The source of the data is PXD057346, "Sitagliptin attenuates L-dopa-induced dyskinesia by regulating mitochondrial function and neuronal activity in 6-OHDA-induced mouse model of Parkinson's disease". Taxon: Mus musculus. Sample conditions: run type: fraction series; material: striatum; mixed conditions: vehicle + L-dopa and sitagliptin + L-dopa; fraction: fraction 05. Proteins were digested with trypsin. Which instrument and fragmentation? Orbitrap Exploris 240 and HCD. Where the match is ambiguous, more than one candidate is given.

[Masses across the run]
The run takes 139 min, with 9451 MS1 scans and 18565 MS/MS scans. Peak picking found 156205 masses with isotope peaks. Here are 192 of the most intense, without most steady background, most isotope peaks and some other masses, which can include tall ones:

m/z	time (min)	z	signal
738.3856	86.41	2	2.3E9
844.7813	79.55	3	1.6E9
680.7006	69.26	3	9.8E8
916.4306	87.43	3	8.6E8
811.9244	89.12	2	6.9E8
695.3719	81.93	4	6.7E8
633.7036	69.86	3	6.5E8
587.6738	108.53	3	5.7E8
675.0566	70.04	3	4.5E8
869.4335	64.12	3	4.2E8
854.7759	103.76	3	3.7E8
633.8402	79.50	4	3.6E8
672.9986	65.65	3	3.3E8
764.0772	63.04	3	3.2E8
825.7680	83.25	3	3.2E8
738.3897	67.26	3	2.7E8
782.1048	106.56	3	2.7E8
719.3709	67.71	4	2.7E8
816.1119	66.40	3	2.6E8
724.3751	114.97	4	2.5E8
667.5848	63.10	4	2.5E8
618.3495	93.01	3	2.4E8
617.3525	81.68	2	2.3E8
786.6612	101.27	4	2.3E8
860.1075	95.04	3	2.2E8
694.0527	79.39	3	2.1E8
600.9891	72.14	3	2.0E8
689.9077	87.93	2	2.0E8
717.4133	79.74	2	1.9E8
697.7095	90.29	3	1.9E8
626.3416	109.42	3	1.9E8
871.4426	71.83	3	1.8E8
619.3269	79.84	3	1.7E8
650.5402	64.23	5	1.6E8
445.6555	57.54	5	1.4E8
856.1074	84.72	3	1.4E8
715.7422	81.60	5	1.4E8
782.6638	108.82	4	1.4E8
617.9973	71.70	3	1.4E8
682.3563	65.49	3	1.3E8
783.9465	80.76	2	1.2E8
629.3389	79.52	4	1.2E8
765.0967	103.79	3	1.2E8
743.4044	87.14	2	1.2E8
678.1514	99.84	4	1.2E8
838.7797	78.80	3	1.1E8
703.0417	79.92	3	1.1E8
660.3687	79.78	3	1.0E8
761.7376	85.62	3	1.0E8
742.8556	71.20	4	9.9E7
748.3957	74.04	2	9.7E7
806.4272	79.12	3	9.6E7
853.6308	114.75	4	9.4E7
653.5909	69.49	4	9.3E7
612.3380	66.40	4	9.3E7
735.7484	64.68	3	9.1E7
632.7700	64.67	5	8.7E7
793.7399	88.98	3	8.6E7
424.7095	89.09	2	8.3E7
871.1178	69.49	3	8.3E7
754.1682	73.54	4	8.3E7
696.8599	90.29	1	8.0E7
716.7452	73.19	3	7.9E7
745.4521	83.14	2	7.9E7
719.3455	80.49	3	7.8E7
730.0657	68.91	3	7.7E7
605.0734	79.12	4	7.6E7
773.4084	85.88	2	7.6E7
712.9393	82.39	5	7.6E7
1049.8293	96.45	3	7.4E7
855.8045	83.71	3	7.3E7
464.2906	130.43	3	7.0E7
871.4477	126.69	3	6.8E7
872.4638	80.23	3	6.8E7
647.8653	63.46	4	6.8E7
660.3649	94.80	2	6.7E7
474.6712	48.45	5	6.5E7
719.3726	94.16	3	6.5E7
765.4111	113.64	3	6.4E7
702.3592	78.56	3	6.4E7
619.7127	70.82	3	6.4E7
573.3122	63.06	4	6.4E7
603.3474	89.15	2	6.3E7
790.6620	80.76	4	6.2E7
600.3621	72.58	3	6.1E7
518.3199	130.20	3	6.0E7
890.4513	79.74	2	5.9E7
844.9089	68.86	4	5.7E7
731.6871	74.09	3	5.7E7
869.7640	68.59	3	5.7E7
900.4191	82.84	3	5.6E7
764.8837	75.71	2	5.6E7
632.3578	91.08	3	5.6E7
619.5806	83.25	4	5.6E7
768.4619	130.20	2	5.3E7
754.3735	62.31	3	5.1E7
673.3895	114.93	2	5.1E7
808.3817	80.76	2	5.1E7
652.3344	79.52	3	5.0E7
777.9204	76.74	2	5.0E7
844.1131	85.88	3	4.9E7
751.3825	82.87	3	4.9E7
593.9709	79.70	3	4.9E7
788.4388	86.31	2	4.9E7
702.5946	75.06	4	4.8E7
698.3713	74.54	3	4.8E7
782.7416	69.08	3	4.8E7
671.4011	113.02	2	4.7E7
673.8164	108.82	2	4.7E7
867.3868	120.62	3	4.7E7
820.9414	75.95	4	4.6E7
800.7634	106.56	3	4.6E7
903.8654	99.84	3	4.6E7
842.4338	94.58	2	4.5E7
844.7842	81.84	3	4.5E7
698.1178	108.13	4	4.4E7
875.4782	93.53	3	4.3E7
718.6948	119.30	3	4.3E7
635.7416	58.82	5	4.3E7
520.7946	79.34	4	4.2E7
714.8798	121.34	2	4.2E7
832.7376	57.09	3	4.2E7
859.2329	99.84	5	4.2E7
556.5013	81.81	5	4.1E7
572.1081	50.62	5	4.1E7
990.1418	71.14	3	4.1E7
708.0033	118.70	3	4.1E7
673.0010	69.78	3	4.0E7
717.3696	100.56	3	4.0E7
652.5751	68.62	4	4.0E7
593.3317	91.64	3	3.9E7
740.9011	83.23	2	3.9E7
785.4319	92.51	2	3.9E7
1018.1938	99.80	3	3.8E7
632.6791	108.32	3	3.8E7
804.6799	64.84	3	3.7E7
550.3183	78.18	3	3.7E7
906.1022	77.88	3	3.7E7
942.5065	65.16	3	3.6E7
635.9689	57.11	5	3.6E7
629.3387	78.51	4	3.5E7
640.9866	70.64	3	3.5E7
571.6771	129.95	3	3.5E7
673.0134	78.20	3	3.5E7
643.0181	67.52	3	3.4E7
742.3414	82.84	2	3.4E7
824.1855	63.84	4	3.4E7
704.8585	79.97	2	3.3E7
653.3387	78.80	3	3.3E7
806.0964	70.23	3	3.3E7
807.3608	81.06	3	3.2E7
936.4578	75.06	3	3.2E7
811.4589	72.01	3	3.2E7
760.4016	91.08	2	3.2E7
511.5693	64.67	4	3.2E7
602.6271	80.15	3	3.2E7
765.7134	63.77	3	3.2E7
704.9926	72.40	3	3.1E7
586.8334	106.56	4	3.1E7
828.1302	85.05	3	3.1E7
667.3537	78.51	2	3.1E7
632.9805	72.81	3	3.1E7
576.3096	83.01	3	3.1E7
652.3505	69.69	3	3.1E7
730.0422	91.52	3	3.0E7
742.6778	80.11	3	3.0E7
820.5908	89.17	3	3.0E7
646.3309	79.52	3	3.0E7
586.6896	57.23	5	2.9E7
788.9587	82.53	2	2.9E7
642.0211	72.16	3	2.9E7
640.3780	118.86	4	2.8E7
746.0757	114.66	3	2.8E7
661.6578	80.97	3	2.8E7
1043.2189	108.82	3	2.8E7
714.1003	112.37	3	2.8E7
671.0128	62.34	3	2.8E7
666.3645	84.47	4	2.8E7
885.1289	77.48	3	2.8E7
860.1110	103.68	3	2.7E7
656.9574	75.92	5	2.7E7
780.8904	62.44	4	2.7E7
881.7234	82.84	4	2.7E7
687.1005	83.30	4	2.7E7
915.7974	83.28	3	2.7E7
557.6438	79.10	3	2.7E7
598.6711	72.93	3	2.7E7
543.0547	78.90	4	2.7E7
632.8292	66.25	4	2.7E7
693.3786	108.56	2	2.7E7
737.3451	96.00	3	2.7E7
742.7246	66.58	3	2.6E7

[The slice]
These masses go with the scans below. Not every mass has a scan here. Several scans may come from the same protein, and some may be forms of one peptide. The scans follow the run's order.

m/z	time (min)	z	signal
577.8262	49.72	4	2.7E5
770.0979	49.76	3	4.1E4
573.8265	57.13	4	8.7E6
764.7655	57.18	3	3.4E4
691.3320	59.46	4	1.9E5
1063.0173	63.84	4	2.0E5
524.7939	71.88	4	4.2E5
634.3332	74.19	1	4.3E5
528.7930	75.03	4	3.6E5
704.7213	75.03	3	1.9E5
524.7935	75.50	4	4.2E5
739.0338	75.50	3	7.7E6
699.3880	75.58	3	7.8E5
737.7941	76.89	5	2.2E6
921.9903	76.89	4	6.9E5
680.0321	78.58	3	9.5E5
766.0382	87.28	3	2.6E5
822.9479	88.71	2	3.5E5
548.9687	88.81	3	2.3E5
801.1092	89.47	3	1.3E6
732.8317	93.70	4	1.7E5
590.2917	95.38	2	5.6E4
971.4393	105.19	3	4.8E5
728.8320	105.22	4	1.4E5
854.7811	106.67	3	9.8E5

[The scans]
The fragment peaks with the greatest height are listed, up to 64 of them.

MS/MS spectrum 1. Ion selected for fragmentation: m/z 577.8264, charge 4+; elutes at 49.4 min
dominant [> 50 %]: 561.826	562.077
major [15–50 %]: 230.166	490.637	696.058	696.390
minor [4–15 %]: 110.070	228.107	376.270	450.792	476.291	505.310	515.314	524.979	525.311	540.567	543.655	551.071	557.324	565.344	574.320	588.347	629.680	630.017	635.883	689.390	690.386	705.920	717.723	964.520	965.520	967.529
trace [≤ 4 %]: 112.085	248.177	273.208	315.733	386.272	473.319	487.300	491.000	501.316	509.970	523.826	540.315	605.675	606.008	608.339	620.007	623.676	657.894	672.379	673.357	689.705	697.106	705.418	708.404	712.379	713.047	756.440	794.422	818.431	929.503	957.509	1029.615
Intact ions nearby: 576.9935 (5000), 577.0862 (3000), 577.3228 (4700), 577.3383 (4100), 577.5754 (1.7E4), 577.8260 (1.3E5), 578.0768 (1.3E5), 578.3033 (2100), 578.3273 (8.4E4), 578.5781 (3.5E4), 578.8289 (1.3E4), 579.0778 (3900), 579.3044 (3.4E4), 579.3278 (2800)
Ranking:
1. [+229.1629]-AK[+229.1629]LEEQLRETM[+15.9949]EK[+229.1629] (90%)
Fragment ions: 112.085 [imm. R-NH3] | 230.166 [tag ion] | 273.208 [a1] | 376.270 [y1] | 386.272 [b3(2+)] | 450.792 [b4(2+)] | 476.291 [b8(3+)] | 487.300 [y2-H2O] | 505.310 [y2] | 515.314 [b5(2+)] | 561.826 [precursor-CH4SO(4+)] | 562.077 [precursor-CH4SO(4+) isotope] | 588.347 [y3-CH4SO] | 635.883 [b7(2+)] | 689.390 [y4-CH4SO] | 705.418 [b8-NH3(2+)] | 705.920 [b8-NH3(2+) isotope] | 818.431 [y5-CH4SO] | 1029.615 [b5]

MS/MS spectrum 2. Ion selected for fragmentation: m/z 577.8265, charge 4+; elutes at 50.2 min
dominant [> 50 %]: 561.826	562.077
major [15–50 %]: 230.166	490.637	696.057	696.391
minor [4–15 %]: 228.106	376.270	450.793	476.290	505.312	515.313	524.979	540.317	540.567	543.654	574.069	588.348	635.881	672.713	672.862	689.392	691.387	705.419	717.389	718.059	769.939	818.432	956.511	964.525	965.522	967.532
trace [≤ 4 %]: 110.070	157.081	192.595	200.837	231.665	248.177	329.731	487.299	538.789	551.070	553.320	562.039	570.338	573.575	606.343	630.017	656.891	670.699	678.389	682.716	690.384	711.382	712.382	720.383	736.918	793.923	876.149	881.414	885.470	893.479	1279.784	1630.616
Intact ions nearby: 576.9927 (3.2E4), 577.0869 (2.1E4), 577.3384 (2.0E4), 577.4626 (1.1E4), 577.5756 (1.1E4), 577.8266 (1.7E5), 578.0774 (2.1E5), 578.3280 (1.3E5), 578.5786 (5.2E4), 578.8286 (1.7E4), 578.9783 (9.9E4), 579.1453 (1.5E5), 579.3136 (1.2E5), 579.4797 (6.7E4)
Same precursor as scan 1. The peaks in common include that scan's b4(2+), b5(2+), b7(2+), b8(3+), y1 and y2.
Ranking:
1. [+229.1629]-AK[+229.1629]LEEQLRETM[+15.9949]EK[+229.1629] (90%)
Fragment ions: 230.166 [tag ion] | 329.731 [b2(2+)] | 376.270 [y1] | 450.793 [b4(2+)] | 476.290 [b8(3+)] | 487.299 [y2-H2O] | 505.312 [y2] | 515.313 [b5(2+)] | 561.826 [precursor-CH4SO(4+)] | 562.077 [precursor-CH4SO(4+) isotope] | 570.338 [b6-H2O(2+)] | 573.575 [precursor-NH3(4+)] | 588.348 [y3-CH4SO] | 635.881 [b7(2+)] | 689.392 [y4-CH4SO] | 705.419 [b8-NH3(2+)] | 769.939 [b9-NH3(2+)] | 818.432 [y5-CH4SO] | 893.479 [b11-H2O(2+)]

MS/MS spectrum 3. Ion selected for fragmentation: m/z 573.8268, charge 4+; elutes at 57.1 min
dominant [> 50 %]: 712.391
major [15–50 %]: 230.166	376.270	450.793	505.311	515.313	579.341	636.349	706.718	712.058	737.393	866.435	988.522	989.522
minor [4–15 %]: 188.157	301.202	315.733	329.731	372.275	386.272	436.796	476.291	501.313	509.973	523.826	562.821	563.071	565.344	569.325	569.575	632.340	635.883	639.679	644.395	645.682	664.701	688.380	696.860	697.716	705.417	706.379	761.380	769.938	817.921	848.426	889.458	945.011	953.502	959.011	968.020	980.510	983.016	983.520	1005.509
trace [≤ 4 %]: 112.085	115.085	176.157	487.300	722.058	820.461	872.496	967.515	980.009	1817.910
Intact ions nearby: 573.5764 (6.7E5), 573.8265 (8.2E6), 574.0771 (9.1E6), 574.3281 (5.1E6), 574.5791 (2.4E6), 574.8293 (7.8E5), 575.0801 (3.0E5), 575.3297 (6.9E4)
Relative to scan 1, the neutral mass is about 16.00 Da lighter. Shared peaks include scan 1's b3(2+), b4(2+), b5(2+), b7(2+), b8(3+), y1 and y2.
Ranking:
1. [+229.1629]-AK[+229.1629]LEEQLRETMEK[+229.1629] (99%)
Fragment ions: 112.085 [imm. R-NH3] | 230.166 [tag ion] | 301.202 [b1] | 329.731 [b2(2+)] | 376.270 [y1] | 386.272 [b3(2+)] | 450.793 [b4(2+)] | 476.291 [b8(3+)] | 487.300 [y2-H2O] | 505.311 [y2] | 515.313 [b5(2+)] | 569.325 [precursor-H2O(4+)] | 569.575 [precursor-NH3(4+)] | 579.341 [b6(2+)] | 632.340 [y8(2+)] | 635.883 [b7(2+)] | 636.349 [y3] | 639.679 [b12(3+)] | 664.701 [y12(3+)] | 696.860 [y9(2+)] | 705.417 [b8-NH3(2+)] | 737.393 [y4] | 761.380 [y10(2+)] | 769.938 [b9-NH3(2+)] | 817.921 [y11(2+)] | 820.461 [b10-NH3(2+)] | 848.426 [y5-H2O] | 866.435 [y5] | 959.011 [b12(2+)] | 1005.509 [y6-NH3]

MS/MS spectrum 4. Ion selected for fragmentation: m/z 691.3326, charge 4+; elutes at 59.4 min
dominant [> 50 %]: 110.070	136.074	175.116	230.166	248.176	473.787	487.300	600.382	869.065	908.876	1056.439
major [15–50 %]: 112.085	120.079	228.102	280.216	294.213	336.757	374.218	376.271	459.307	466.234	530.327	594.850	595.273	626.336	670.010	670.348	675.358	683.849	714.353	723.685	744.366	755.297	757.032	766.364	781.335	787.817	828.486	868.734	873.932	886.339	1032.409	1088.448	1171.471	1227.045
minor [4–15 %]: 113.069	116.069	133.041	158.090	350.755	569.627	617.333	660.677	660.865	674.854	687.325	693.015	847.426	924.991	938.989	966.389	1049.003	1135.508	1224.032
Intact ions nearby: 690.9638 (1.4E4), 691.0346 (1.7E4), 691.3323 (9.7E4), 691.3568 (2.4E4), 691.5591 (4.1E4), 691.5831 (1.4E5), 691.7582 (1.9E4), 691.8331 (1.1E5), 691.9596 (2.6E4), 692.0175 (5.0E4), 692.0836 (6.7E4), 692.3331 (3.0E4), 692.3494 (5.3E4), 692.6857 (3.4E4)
Ranking:
1. [+229.1629]-K[+229.1629]LMDLEC[+57.0215]SRDGLMC[+57.0215]EQYR (99%)
Fragment ions: 112.085 [imm. R-NH3] | 133.041 [imm. C(cam)] | 136.074 [imm. Y] | 158.090 [y1-NH3] | 175.116 [y1] | 230.166 [tag ion] | 294.213 [b1(2+)] | 350.755 [b2(2+)] | 466.234 [y3] | 473.787 [b4(2+)] | 530.327 [b5(2+)] | 569.627 [b10(3+)] | 594.850 [b6(2+)] | 595.273 [y4] | 670.010 [b13(3+)] | 674.854 [b7(2+)] | 675.358 [b7(2+) isotope] | 755.297 [y5] | 766.364 [b15(3+)] | 787.817 [y12(2+)] | 873.932 [b11-NH3(2+)] | 886.339 [y6] | 908.876 [y14(2+)] | 938.989 [b12(2+)] | 966.389 [y15(2+)] | 1056.439 [y8] | 1088.448 [y17(2+)] | 1171.471 [y9]

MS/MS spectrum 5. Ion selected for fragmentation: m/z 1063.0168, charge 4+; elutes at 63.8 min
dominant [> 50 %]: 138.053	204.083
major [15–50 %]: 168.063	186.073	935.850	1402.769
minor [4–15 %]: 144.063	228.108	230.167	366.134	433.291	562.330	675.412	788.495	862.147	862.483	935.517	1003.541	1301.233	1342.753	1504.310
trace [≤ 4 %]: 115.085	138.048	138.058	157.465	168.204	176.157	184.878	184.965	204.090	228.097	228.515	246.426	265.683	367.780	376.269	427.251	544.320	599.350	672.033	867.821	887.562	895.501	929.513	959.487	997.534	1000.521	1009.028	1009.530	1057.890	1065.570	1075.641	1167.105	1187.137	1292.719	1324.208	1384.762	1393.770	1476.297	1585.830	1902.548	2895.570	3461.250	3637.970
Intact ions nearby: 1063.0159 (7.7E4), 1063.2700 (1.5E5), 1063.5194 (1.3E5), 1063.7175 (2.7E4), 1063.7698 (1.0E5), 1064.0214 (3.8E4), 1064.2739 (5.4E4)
Ranking:
1. [+229.1629]-GSVILRNVETNNSTVLIEGK[+229.1629] with an N-glycan of about 1648 Da, composition not settled (90%)
Fragment ions: 138.053 [HexNAc fragment oxonium] | 144.063 [HexNAc fragment oxonium] | 168.063 [HexNAc-2H2O oxonium] | 186.073 [HexNAc-H2O oxonium] | 204.083 [HexNAc oxonium] | 230.167 [tag ion] | 366.134 [HexHexNAc oxonium] | 376.269 [y1] | 433.291 [y2] | 544.320 [y3-H2O] | 562.330 [y3] | 599.350 [b9(2+)] | 675.412 [y4] | 788.495 [y5] | 867.821 [Y0(3+)] | 887.562 [y6] | 935.517 [Y1(3+)] | 935.850 [Y1(3+) isotope] | 1075.641 [y8] | 1301.233 [Y0(2+)] | 1402.769 [Y1(2+)] | 1504.310 [Y2(2+)]

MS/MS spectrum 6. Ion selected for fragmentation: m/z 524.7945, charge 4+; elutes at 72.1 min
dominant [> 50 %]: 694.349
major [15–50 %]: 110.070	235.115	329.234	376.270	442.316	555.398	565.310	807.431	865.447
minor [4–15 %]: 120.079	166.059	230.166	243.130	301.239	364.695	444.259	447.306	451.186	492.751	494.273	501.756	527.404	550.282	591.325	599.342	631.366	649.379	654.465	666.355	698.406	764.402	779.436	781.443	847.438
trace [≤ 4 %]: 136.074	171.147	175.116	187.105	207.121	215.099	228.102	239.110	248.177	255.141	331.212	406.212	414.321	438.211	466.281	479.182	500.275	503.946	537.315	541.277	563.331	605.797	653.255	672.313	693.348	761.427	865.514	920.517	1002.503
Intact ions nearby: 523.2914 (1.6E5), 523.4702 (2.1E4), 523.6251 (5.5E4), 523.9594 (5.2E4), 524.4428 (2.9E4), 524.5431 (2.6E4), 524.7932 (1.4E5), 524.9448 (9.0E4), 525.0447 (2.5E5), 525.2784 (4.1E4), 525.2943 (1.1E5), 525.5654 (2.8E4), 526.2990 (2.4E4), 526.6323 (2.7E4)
Ranking:
1. [+229.1629]-VLLVVDEPHTDW[+15.9949]AK[+229.1629] (90%)
Fragment ions: 110.070 [imm. H] | 187.105 [internal VD-CO] | 207.121 [internal PH-CO] | 215.099 [internal VD] | 230.166 [tag ion] | 235.115 [internal PH] | 239.110 [internal HT] | 301.239 [a1] | 329.234 [b1] | 376.270 [y1] | 414.321 [a2] | 442.316 [b2] | 447.306 [y2] | 451.186 [internal PHTD] | 479.182 [internal DEPH] | 492.751 [y6-H2O(2+)] | 501.756 [y6(2+)] | 527.404 [a3] | 541.277 [y7-H2O(2+)] | 550.282 [y7(2+)] | 555.398 [b3] | 605.797 [y8-H2O(2+)] | 631.366 [y3-H2O] | 649.379 [y3] | 653.255 [internal PHTDW[+15.9949]] | 654.465 [b4] | 672.313 [y9(2+)] | 764.402 [y4] | 847.438 [y5-H2O] | 865.447 [y5] | 1002.503 [y6]

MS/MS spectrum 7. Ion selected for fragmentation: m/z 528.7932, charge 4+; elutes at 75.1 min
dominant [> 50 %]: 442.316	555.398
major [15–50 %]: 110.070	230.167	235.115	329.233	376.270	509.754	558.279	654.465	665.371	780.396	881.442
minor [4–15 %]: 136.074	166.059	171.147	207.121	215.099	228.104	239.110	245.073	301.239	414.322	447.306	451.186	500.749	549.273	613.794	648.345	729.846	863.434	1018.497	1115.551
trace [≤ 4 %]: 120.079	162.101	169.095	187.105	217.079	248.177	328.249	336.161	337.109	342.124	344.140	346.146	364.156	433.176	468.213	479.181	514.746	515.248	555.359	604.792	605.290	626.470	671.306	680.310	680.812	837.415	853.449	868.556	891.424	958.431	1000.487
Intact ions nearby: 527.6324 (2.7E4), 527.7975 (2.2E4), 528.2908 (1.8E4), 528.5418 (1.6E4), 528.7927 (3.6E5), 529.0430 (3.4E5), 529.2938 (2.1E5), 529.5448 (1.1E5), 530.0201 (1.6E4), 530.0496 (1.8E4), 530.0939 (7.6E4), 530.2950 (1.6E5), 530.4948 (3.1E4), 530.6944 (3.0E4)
Relative to scan 6, the neutral mass is about 15.99 Da heavier. Recurring here: that scan's b1, b2, b3, b4, y1 and y2. Shifted by that mass, divided by the ion's charge: scan 6's y3 to 665.371, y4 to 780.396, y5 to 881.442, y6 to 1018.497, y6(2+) to 509.754.
Ranking:
1. [+229.1629]-VLLVVDEPHTDW[+31.9898]AK[+229.1629] (90%)
Fragment ions: 110.070 [imm. H] | 187.105 [internal VD-CO] | 207.121 [internal PH-CO] | 215.099 [internal VD] | 217.079 [internal TD] | 230.167 [tag ion] | 235.115 [internal PH] | 239.110 [internal HT] | 245.073 [internal DE] | 301.239 [a1] | 329.233 [b1] | 336.161 [internal PHT] | 342.124 [internal DEP] | 344.140 [internal VDE] | 346.146 [internal EPH-H2O] | 364.156 [internal EPH] | 376.270 [y1] | 414.322 [a2] | 442.316 [b2] | 447.306 [y2] | 451.186 [internal PHTD] | 479.181 [internal DEPH] | 500.749 [y6-H2O(2+)] | 509.754 [y6(2+)] | 549.273 [y7-H2O(2+)] | 555.398 [b3] | 558.279 [y7(2+)] | 613.794 [y8-H2O(2+)] | 626.470 [a4] | 648.345 [y3-NH3] | 654.465 [b4] | 665.371 [y3] | 671.306 [y9-H2O(2+)] | 680.310 [y9(2+)] | 680.812 [y9(2+) isotope] | 729.846 [y10(2+)] | 780.396 [y4] | 863.434 [y5-H2O] | 868.556 [b6] | 881.442 [y5] | 1000.487 [y6-H2O] | 1018.497 [y6] | 1115.551 [y7]

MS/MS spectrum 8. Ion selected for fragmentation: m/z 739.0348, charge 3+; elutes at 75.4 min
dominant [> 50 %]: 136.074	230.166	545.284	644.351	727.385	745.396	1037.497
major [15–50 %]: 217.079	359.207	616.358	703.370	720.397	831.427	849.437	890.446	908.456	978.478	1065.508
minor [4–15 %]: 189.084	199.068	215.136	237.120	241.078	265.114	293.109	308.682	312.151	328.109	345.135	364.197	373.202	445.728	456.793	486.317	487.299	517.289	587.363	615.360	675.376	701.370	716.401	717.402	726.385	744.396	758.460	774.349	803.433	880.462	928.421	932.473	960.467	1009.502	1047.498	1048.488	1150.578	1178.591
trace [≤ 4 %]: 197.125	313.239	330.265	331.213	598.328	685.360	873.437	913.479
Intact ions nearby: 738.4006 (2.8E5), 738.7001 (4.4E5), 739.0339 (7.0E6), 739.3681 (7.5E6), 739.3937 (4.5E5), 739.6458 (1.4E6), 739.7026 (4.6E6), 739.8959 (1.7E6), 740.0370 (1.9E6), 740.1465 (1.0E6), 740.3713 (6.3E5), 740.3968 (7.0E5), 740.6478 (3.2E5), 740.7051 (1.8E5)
Ranking:
1. [+229.1629]-EWVTYEISEEK[+229.1629]QES (99%)
Fragment ions: 136.074 [imm. Y] | 217.079 [y2-H2O] | 230.166 [tag ion] | 237.120 [internal TY-CO] | 265.114 [internal TY] | 293.109 [internal YE] | 331.213 [a1] | 345.135 [y3-H2O] | 359.207 [b1] | 486.317 [internal K[+229.1629]Q] | 487.299 [internal EK[+229.1629]] | 517.289 [a2] | 545.284 [b2] | 615.360 [internal EK[+229.1629]Q] | 616.358 [a3] | 644.351 [b3] | 703.370 [y4-NH3] | 717.402 [a4] | 720.397 [y4] | 727.385 [b4-H2O] | 744.396 [internal EEK[+229.1629]Q] | 745.396 [b4] | 831.427 [y5-H2O] | 849.437 [y5] | 880.462 [a5] | 890.446 [b5-H2O] | 908.456 [b5] | 960.467 [y6-H2O] | 978.478 [y6] | 1009.502 [a6] | 1037.497 [b6] | 1047.498 [y7-H2O] | 1048.488 [y7-NH3] | 1065.508 [y7] | 1150.578 [b7] | 1178.591 [y8]

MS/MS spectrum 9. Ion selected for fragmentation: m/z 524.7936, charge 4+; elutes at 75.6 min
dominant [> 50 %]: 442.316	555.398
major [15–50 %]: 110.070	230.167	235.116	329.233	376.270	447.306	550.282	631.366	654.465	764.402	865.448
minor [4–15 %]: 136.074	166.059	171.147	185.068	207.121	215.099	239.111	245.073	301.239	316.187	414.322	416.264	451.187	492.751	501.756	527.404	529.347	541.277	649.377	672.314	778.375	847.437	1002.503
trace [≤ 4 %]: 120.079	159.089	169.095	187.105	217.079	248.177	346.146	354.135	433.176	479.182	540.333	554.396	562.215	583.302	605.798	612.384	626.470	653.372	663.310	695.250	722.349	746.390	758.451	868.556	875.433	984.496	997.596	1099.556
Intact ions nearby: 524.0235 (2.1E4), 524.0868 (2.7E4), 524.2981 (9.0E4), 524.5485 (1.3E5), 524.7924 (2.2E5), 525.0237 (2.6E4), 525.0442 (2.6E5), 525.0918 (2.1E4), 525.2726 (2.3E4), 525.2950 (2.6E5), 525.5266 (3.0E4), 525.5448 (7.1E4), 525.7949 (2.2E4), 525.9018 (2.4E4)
The same precursor as scan 6, but 4 min later. The peaks in common include that scan's y2, y3, y4, y5, y6, y6(2+), y7(2+) and y9(2+).
Ranking:
1. [+229.1629]-VLLVVDEPHTDW[+15.9949]AK[+229.1629] (90%)
Fragment ions: 110.070 [imm. H] | 159.089 [imm. W] | 187.105 [internal VD-CO] | 207.121 [internal PH-CO] | 215.099 [internal VD] | 217.079 [internal TD] | 230.167 [tag ion] | 235.116 [internal PH] | 239.111 [internal HT] | 245.073 [internal DE] | 301.239 [a1] | 329.233 [b1] | 354.135 [internal HTD] | 376.270 [y1] | 414.322 [a2] | 442.316 [b2] | 447.306 [y2] | 451.187 [internal PHTD] | 479.182 [internal DEPH] | 492.751 [y6-H2O(2+)] | 501.756 [y6(2+)] | 527.404 [a3] | 541.277 [y7-H2O(2+)] | 550.282 [y7(2+)] | 555.398 [b3] | 605.798 [y8-H2O(2+)] | 626.470 [a4] | 631.366 [y3-H2O] | 649.377 [y3] | 654.465 [b4] | 663.310 [y9-H2O(2+)] | 672.314 [y9(2+)] | 746.390 [y4-H2O] | 764.402 [y4] | 847.437 [y5-H2O] | 865.448 [y5] | 868.556 [b6] | 984.496 [y6-H2O] | 997.596 [b7] | 1002.503 [y6] | 1099.556 [y7]

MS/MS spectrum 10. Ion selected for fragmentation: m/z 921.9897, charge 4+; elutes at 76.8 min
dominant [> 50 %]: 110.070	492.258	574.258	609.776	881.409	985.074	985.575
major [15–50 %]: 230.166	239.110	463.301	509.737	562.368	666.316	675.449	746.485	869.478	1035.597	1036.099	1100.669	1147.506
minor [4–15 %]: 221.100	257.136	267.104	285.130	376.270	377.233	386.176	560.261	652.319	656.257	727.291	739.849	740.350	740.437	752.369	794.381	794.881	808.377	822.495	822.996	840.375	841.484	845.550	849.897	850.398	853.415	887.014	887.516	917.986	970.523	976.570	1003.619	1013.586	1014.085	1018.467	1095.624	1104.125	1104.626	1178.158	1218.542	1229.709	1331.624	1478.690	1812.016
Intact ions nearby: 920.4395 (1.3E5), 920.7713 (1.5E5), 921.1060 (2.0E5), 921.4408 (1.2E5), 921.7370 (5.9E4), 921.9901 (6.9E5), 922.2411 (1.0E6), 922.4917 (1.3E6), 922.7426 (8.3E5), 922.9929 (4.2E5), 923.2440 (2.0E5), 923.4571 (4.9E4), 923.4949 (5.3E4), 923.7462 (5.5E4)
Ranking:
1. [+229.1629]-FDPYEHEALFHTPVEGK[+229.1629]EPGTVALVSK[+229.1629] (99%)
Fragment ions: 110.070 [imm. H] | 221.100 [internal HT-H2O] | 230.166 [tag ion] | 239.110 [internal HT] | 257.136 [internal FH-CO] | 267.104 [internal EH] | 285.130 [internal FH] | 376.270 [y1] | 377.233 [b1] | 386.176 [internal FHT] | 463.301 [y2] | 492.258 [b2] | 509.737 [b6(2+)] | 562.368 [y3] | 574.258 [b7(2+)] | 609.776 [b8(2+)] | 656.257 [internal PYEHE] | 666.316 [b9(2+)] | 675.449 [y4] | 727.291 [internal PYEHEA] | 739.849 [b10(2+)] | 740.350 [b10(2+) isotope] | 740.437 [internal PVEGK[+229.1629]] | 746.485 [y5] | 752.369 [b4] | 808.377 [b11(2+)] | 822.495 [y12(2+)] | 822.996 [y12(2+) isotope] | 845.550 [y6] | 849.897 [b12-H2O(2+)] | 850.398 [b12-H2O(2+) isotope] | 853.415 [a5] | 869.478 [internal PVEGK[+229.1629]E] | 881.409 [b5] | 887.014 [y13(2+)] | 887.516 [y13(2+) isotope] | 985.074 [y15(2+)] | 985.575 [y15(2+) isotope] | 1003.619 [y8] | 1018.467 [b6] | 1035.597 [y16(2+)] | 1036.099 [y16(2+) isotope] | 1100.669 [y9] | 1104.125 [y17(2+)] | 1104.626 [y17(2+) isotope] | 1147.506 [b7] | 1218.542 [b8] | 1229.709 [y10] | 1331.624 [b9] | 1478.690 [b10]

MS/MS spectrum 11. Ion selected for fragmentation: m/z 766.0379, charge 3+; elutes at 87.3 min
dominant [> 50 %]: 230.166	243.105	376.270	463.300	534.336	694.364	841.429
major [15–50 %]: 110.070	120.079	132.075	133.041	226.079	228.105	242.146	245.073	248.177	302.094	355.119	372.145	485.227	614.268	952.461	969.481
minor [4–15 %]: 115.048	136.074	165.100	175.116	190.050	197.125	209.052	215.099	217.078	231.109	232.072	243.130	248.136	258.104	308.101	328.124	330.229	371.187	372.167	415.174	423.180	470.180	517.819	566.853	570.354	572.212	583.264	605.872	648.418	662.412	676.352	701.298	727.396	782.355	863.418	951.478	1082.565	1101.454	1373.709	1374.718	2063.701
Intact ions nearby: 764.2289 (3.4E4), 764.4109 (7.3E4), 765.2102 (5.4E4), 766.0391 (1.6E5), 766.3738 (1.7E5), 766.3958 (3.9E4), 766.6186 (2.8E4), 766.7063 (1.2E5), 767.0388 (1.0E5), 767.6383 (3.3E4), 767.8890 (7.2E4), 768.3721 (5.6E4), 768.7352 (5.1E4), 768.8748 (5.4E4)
Ranking: not identified

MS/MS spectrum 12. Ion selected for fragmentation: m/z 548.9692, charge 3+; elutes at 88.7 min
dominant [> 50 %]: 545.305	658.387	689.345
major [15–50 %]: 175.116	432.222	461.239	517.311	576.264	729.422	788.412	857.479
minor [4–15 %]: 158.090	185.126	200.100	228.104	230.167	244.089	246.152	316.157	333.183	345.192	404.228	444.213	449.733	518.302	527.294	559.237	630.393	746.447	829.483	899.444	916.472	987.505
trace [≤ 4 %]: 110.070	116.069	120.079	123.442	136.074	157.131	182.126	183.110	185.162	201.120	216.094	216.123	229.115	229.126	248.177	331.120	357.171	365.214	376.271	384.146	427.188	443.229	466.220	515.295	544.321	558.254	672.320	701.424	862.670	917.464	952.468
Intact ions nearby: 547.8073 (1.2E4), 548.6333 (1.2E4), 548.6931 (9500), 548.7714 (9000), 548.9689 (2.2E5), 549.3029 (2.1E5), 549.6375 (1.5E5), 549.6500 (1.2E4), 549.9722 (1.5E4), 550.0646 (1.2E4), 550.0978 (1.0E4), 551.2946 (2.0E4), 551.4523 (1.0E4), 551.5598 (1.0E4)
Ranking:
1. [+229.1629]-N[+0.9840]SILAQVLDQSAR (99%)
Fragment ions: 157.131 [internal LA-CO] | 158.090 [y1-NH3] | 175.116 [y1] | 183.110 [internal SI-H2O] | 185.126 [internal LA] | 200.100 [internal AQ] | 201.120 [internal SI] | 216.094 [internal QS] | 229.115 [internal LD] | 229.126 [y2-NH3] | 230.167 [tag ion] | 244.089 [internal DQ] | 246.152 [y2] | 316.157 [y3-NH3] | 331.120 [internal DQS] | 333.183 [y3] | 345.192 [b1] | 357.171 [internal LDQ] | 404.228 [a2] | 432.222 [b2] | 443.229 [y4-H2O] | 444.213 [y4-NH3] | 449.733 [y8-H2O(2+)] | 461.239 [y4] | 517.311 [a3] | 527.294 [b3-H2O] | 545.305 [b3] | 558.254 [y5-H2O] | 559.237 [y5-NH3] | 576.264 [y5] | 630.393 [a4] | 658.387 [b4] | 672.320 [y6-NH3] | 689.345 [y6] | 701.424 [a5] | 729.422 [b5] | 788.412 [y7] | 829.483 [a6] | 857.479 [b6] | 899.444 [y8-NH3] | 916.472 [y8] | 987.505 [y9]

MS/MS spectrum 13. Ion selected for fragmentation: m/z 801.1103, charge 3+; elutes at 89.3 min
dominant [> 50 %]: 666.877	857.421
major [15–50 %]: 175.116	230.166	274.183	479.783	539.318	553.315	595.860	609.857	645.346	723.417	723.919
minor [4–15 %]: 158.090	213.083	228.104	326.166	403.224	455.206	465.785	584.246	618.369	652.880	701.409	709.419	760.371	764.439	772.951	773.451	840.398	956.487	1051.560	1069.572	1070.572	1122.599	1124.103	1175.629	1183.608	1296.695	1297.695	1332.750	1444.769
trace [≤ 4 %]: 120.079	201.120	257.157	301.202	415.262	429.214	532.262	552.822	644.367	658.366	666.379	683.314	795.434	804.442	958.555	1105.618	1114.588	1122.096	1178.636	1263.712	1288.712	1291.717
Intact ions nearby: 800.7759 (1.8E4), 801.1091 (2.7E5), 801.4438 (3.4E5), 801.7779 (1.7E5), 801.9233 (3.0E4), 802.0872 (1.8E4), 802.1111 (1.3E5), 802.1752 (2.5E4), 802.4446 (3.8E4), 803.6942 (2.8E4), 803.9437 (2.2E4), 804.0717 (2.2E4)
Ranking:
1. [+229.1629]-AGK[+229.1629]NEFLNLVPDIEEVR (99%)
Fragment ions: 120.079 [imm. F] | 158.090 [y1-NH3] | 175.116 [y1] | 213.083 [internal PD] | 230.166 [tag ion] | 257.157 [y2-NH3] | 274.183 [y2] | 301.202 [b1] | 326.166 [internal PDI] | 403.224 [y3] | 415.262 [b4(2+)] | 429.214 [y7(2+)] | 455.206 [internal PDIE] | 479.783 [b5(2+)] | 532.262 [y4] | 553.315 [b6(2+)] | 584.246 [internal PDIEE] | 609.857 [b7(2+)] | 645.346 [y5] | 658.366 [b8-NH3(2+)] | 666.877 [b8(2+)] | 683.314 [internal PDIEEV] | 723.417 [b9(2+)] | 723.919 [b9(2+) isotope] | 760.371 [y6] | 764.439 [b10-NH3(2+)] | 772.951 [b10(2+)] | 773.451 [b10(2+) isotope] | 795.434 [precursor-NH3(3+)] | 840.398 [y7-NH3] | 857.421 [y7] | 956.487 [y8] | 958.555 [b5] | 1051.560 [y9-H2O] | 1069.572 [y9] | 1070.572 [y9 isotope] | 1105.618 [b6] | 1183.608 [y10] | 1296.695 [y11] | 1297.695 [y11 isotope] | 1332.750 [b8]

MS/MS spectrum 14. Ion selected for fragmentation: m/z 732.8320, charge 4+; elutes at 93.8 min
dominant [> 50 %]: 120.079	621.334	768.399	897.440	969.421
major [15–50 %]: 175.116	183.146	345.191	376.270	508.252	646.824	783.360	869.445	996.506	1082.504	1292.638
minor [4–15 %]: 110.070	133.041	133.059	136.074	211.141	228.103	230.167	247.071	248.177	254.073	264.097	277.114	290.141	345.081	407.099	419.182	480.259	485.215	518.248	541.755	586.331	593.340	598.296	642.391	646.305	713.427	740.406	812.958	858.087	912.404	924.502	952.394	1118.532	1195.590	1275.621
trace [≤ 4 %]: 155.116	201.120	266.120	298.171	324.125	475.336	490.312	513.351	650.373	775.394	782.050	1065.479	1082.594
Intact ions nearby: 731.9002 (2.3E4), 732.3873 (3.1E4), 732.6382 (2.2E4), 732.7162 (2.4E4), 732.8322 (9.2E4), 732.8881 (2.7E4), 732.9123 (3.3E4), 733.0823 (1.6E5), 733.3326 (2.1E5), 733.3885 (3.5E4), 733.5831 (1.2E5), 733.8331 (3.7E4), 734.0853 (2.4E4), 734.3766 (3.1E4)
Ranking:
1. [+229.1629]-DYIFEVM[+15.9949]DC[+57.0215]SMPLIGEHQVEDR (65%)
2. [+229.1629]-DYIFEVMDC[+57.0215]SM[+15.9949]PLIGEHQVEDR (35%)
Fragment ions (first sequence): 110.070 [imm. H] | 120.079 [imm. F] | 133.041 [imm. C(cam)] | 136.074 [imm. Y] | 175.116 [y1] | 183.146 [internal PL-CO] | 211.141 [internal PL] | 230.167 [tag ion] | 266.120 [internal HQ] | 277.114 [internal FE] | 290.141 [y2] | 324.125 [internal GEH] | 345.191 [b1] | 419.182 [y3] | 480.259 [a2] | 485.215 [y8(2+)] | 508.252 [b2] | 518.248 [y4] | 541.755 [y9(2+)] | 593.340 [a3] | 598.296 [y10(2+)] | 621.334 [b3] | 646.305 [y5] | 646.824 [y11(2+)] | 740.406 [a4] | 768.399 [b4] | 783.360 [y6] | 869.445 [a5] | 897.440 [b5] | 912.404 [y7] | 952.394 [y8-NH3] | 969.421 [y8] | 996.506 [b6] | 1065.479 [y9-NH3] | 1082.504 [y9] | 1195.590 [y10] | 1275.621 [y11-NH3] | 1292.638 [y11]

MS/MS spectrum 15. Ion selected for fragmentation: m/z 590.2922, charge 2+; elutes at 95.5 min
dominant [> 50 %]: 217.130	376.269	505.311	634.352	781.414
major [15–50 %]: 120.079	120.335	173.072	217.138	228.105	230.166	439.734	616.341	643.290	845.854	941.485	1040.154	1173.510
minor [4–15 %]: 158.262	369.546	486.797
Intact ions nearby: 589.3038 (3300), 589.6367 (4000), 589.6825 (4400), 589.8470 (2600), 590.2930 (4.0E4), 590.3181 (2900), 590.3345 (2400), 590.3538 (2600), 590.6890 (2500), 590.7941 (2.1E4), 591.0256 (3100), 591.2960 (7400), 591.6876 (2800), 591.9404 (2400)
Ranking:
1. [+42.0106]-MERSEEK[+229.1629] (35%)
2. something else (65%)
Fragment ions: 376.269 [y1] | 505.311 [y2] | 616.341 [y3-H2O] | 634.352 [y3]

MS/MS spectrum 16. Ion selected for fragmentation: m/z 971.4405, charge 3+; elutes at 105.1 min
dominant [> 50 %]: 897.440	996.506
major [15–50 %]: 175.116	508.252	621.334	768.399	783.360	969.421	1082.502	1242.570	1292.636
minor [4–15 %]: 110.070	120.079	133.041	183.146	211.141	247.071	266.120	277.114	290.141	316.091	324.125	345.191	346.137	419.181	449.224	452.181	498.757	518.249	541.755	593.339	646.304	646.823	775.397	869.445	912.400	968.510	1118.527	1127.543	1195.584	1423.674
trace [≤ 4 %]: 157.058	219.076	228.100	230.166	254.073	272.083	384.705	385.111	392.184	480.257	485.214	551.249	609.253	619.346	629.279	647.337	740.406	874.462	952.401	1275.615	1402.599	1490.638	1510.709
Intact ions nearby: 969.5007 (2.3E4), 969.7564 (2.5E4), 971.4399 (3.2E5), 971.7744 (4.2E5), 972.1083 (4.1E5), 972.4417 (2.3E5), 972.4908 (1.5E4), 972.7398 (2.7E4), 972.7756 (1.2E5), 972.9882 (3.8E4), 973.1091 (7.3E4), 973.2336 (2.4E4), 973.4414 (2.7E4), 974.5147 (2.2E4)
Ranking:
1. [+229.1629]-DYIFEVMDC[+57.0215]SMPLIGEHQVEDR (99%)
Fragment ions: 110.070 [imm. H] | 120.079 [imm. F] | 133.041 [imm. C(cam)] | 175.116 [y1] | 183.146 [internal PL-CO] | 211.141 [internal PL] | 219.076 [internal SM] | 230.166 [tag ion] | 247.071 [internal MD] | 266.120 [internal HQ] | 277.114 [internal FE] | 290.141 [y2] | 324.125 [internal GEH] | 345.191 [b1] | 346.137 [internal VMD] | 392.184 [y6(2+)] | 419.181 [y3] | 452.181 [internal GEHQ] | 480.257 [a2] | 485.214 [y8(2+)] | 508.252 [b2] | 518.249 [y4] | 541.755 [y9(2+)] | 593.339 [a3] | 621.334 [b3] | 629.279 [y5-NH3] | 646.304 [y5] | 646.823 [y11(2+)] | 647.337 [internal PLIGEH] | 740.406 [a4] | 768.399 [b4] | 783.360 [y6] | 869.445 [a5] | 897.440 [b5] | 912.400 [y7] | 952.401 [y8-NH3] | 968.510 [a6] | 969.421 [y8] | 996.506 [b6] | 1082.502 [y9] | 1127.543 [b7] | 1195.584 [y10] | 1242.570 [b8] | 1275.615 [y11-NH3] | 1292.636 [y11] | 1402.599 [b9] | 1423.674 [y12] | 1510.709 [y13]

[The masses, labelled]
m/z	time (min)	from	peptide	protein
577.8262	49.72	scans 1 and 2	[+229.1629]-AK[+229.1629]LEEQLRETM[+15.9949]EK[+229.1629]	Grpel1
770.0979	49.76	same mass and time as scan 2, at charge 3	[+229.1629]-AK[+229.1629]LEEQLRETM[+15.9949]EK[+229.1629]	Grpel1
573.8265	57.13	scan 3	[+229.1629]-AK[+229.1629]LEEQLRETMEK[+229.1629]	Grpel1
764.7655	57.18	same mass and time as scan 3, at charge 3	[+229.1629]-AK[+229.1629]LEEQLRETMEK[+229.1629]	Grpel1
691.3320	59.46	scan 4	[+229.1629]-K[+229.1629]LMDLEC[+57.0215]SRDGLMC[+57.0215]EQYR	Exoc3
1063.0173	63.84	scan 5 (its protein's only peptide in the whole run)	[+229.1629]-GSVILRNVETNNSTVLIEGK[+229.1629] with an N-glycan of about 1648 Da, composition not settled	Dpp6 (rests on one peptide)
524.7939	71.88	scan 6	[+229.1629]-VLLVVDEPHTDW[+15.9949]AK[+229.1629]	Syn2
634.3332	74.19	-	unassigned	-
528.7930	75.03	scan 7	[+229.1629]-VLLVVDEPHTDW[+31.9898]AK[+229.1629]	Syn2
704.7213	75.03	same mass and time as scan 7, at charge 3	[+229.1629]-VLLVVDEPHTDW[+31.9898]AK[+229.1629]	Syn2
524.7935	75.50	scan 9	[+229.1629]-VLLVVDEPHTDW[+15.9949]AK[+229.1629]	Syn2
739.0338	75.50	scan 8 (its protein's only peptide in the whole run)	[+229.1629]-EWVTYEISEEK[+229.1629]QES	Tstd3 (rests on one peptide)
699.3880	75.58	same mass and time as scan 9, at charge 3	[+229.1629]-VLLVVDEPHTDW[+15.9949]AK[+229.1629]	Syn2
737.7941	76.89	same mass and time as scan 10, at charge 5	[+229.1629]-FDPYEHEALFHTPVEGK[+229.1629]EPGTVALVSK[+229.1629]	Grpel1
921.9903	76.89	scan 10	[+229.1629]-FDPYEHEALFHTPVEGK[+229.1629]EPGTVALVSK[+229.1629]	Grpel1
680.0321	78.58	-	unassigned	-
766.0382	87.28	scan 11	unassigned	-
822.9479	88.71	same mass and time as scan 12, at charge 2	[+229.1629]-N[+0.9840]SILAQVLDQSAR	Pdcd5
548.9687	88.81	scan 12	[+229.1629]-N[+0.9840]SILAQVLDQSAR	Pdcd5
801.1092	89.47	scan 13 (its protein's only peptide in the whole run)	[+229.1629]-AGK[+229.1629]NEFLNLVPDIEEVR	Kif1b (rests on one peptide)
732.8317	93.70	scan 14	[+229.1629]-DYIFEVM[+15.9949]DC[+57.0215]SMPLIGEHQVEDR (site uncertain)	Syn2
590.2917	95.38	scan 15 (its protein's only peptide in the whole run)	[+42.0106]-MERSEEK[+229.1629] (only a guess)	Slc7a15, if the peptide is right (rests on one peptide)
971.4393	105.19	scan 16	[+229.1629]-DYIFEVMDC[+57.0215]SMPLIGEHQVEDR	Syn2
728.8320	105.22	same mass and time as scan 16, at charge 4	[+229.1629]-DYIFEVMDC[+57.0215]SMPLIGEHQVEDR	Syn2
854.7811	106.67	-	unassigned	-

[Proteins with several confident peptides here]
- Scans 1, 2, 3 and 10: 2 peptides of GrpE protein homolog 1, mitochondrial (Grpel1, Q99LP6). These scans cover residues 65-77 and 170-196 of its 217 residues.
- Scans 6, 7, 9, 14 and 16: 2 peptides of Synapsin-2 (Syn2, Q64332). These scans cover residues 116-129 and 383-404 of its 586 residues.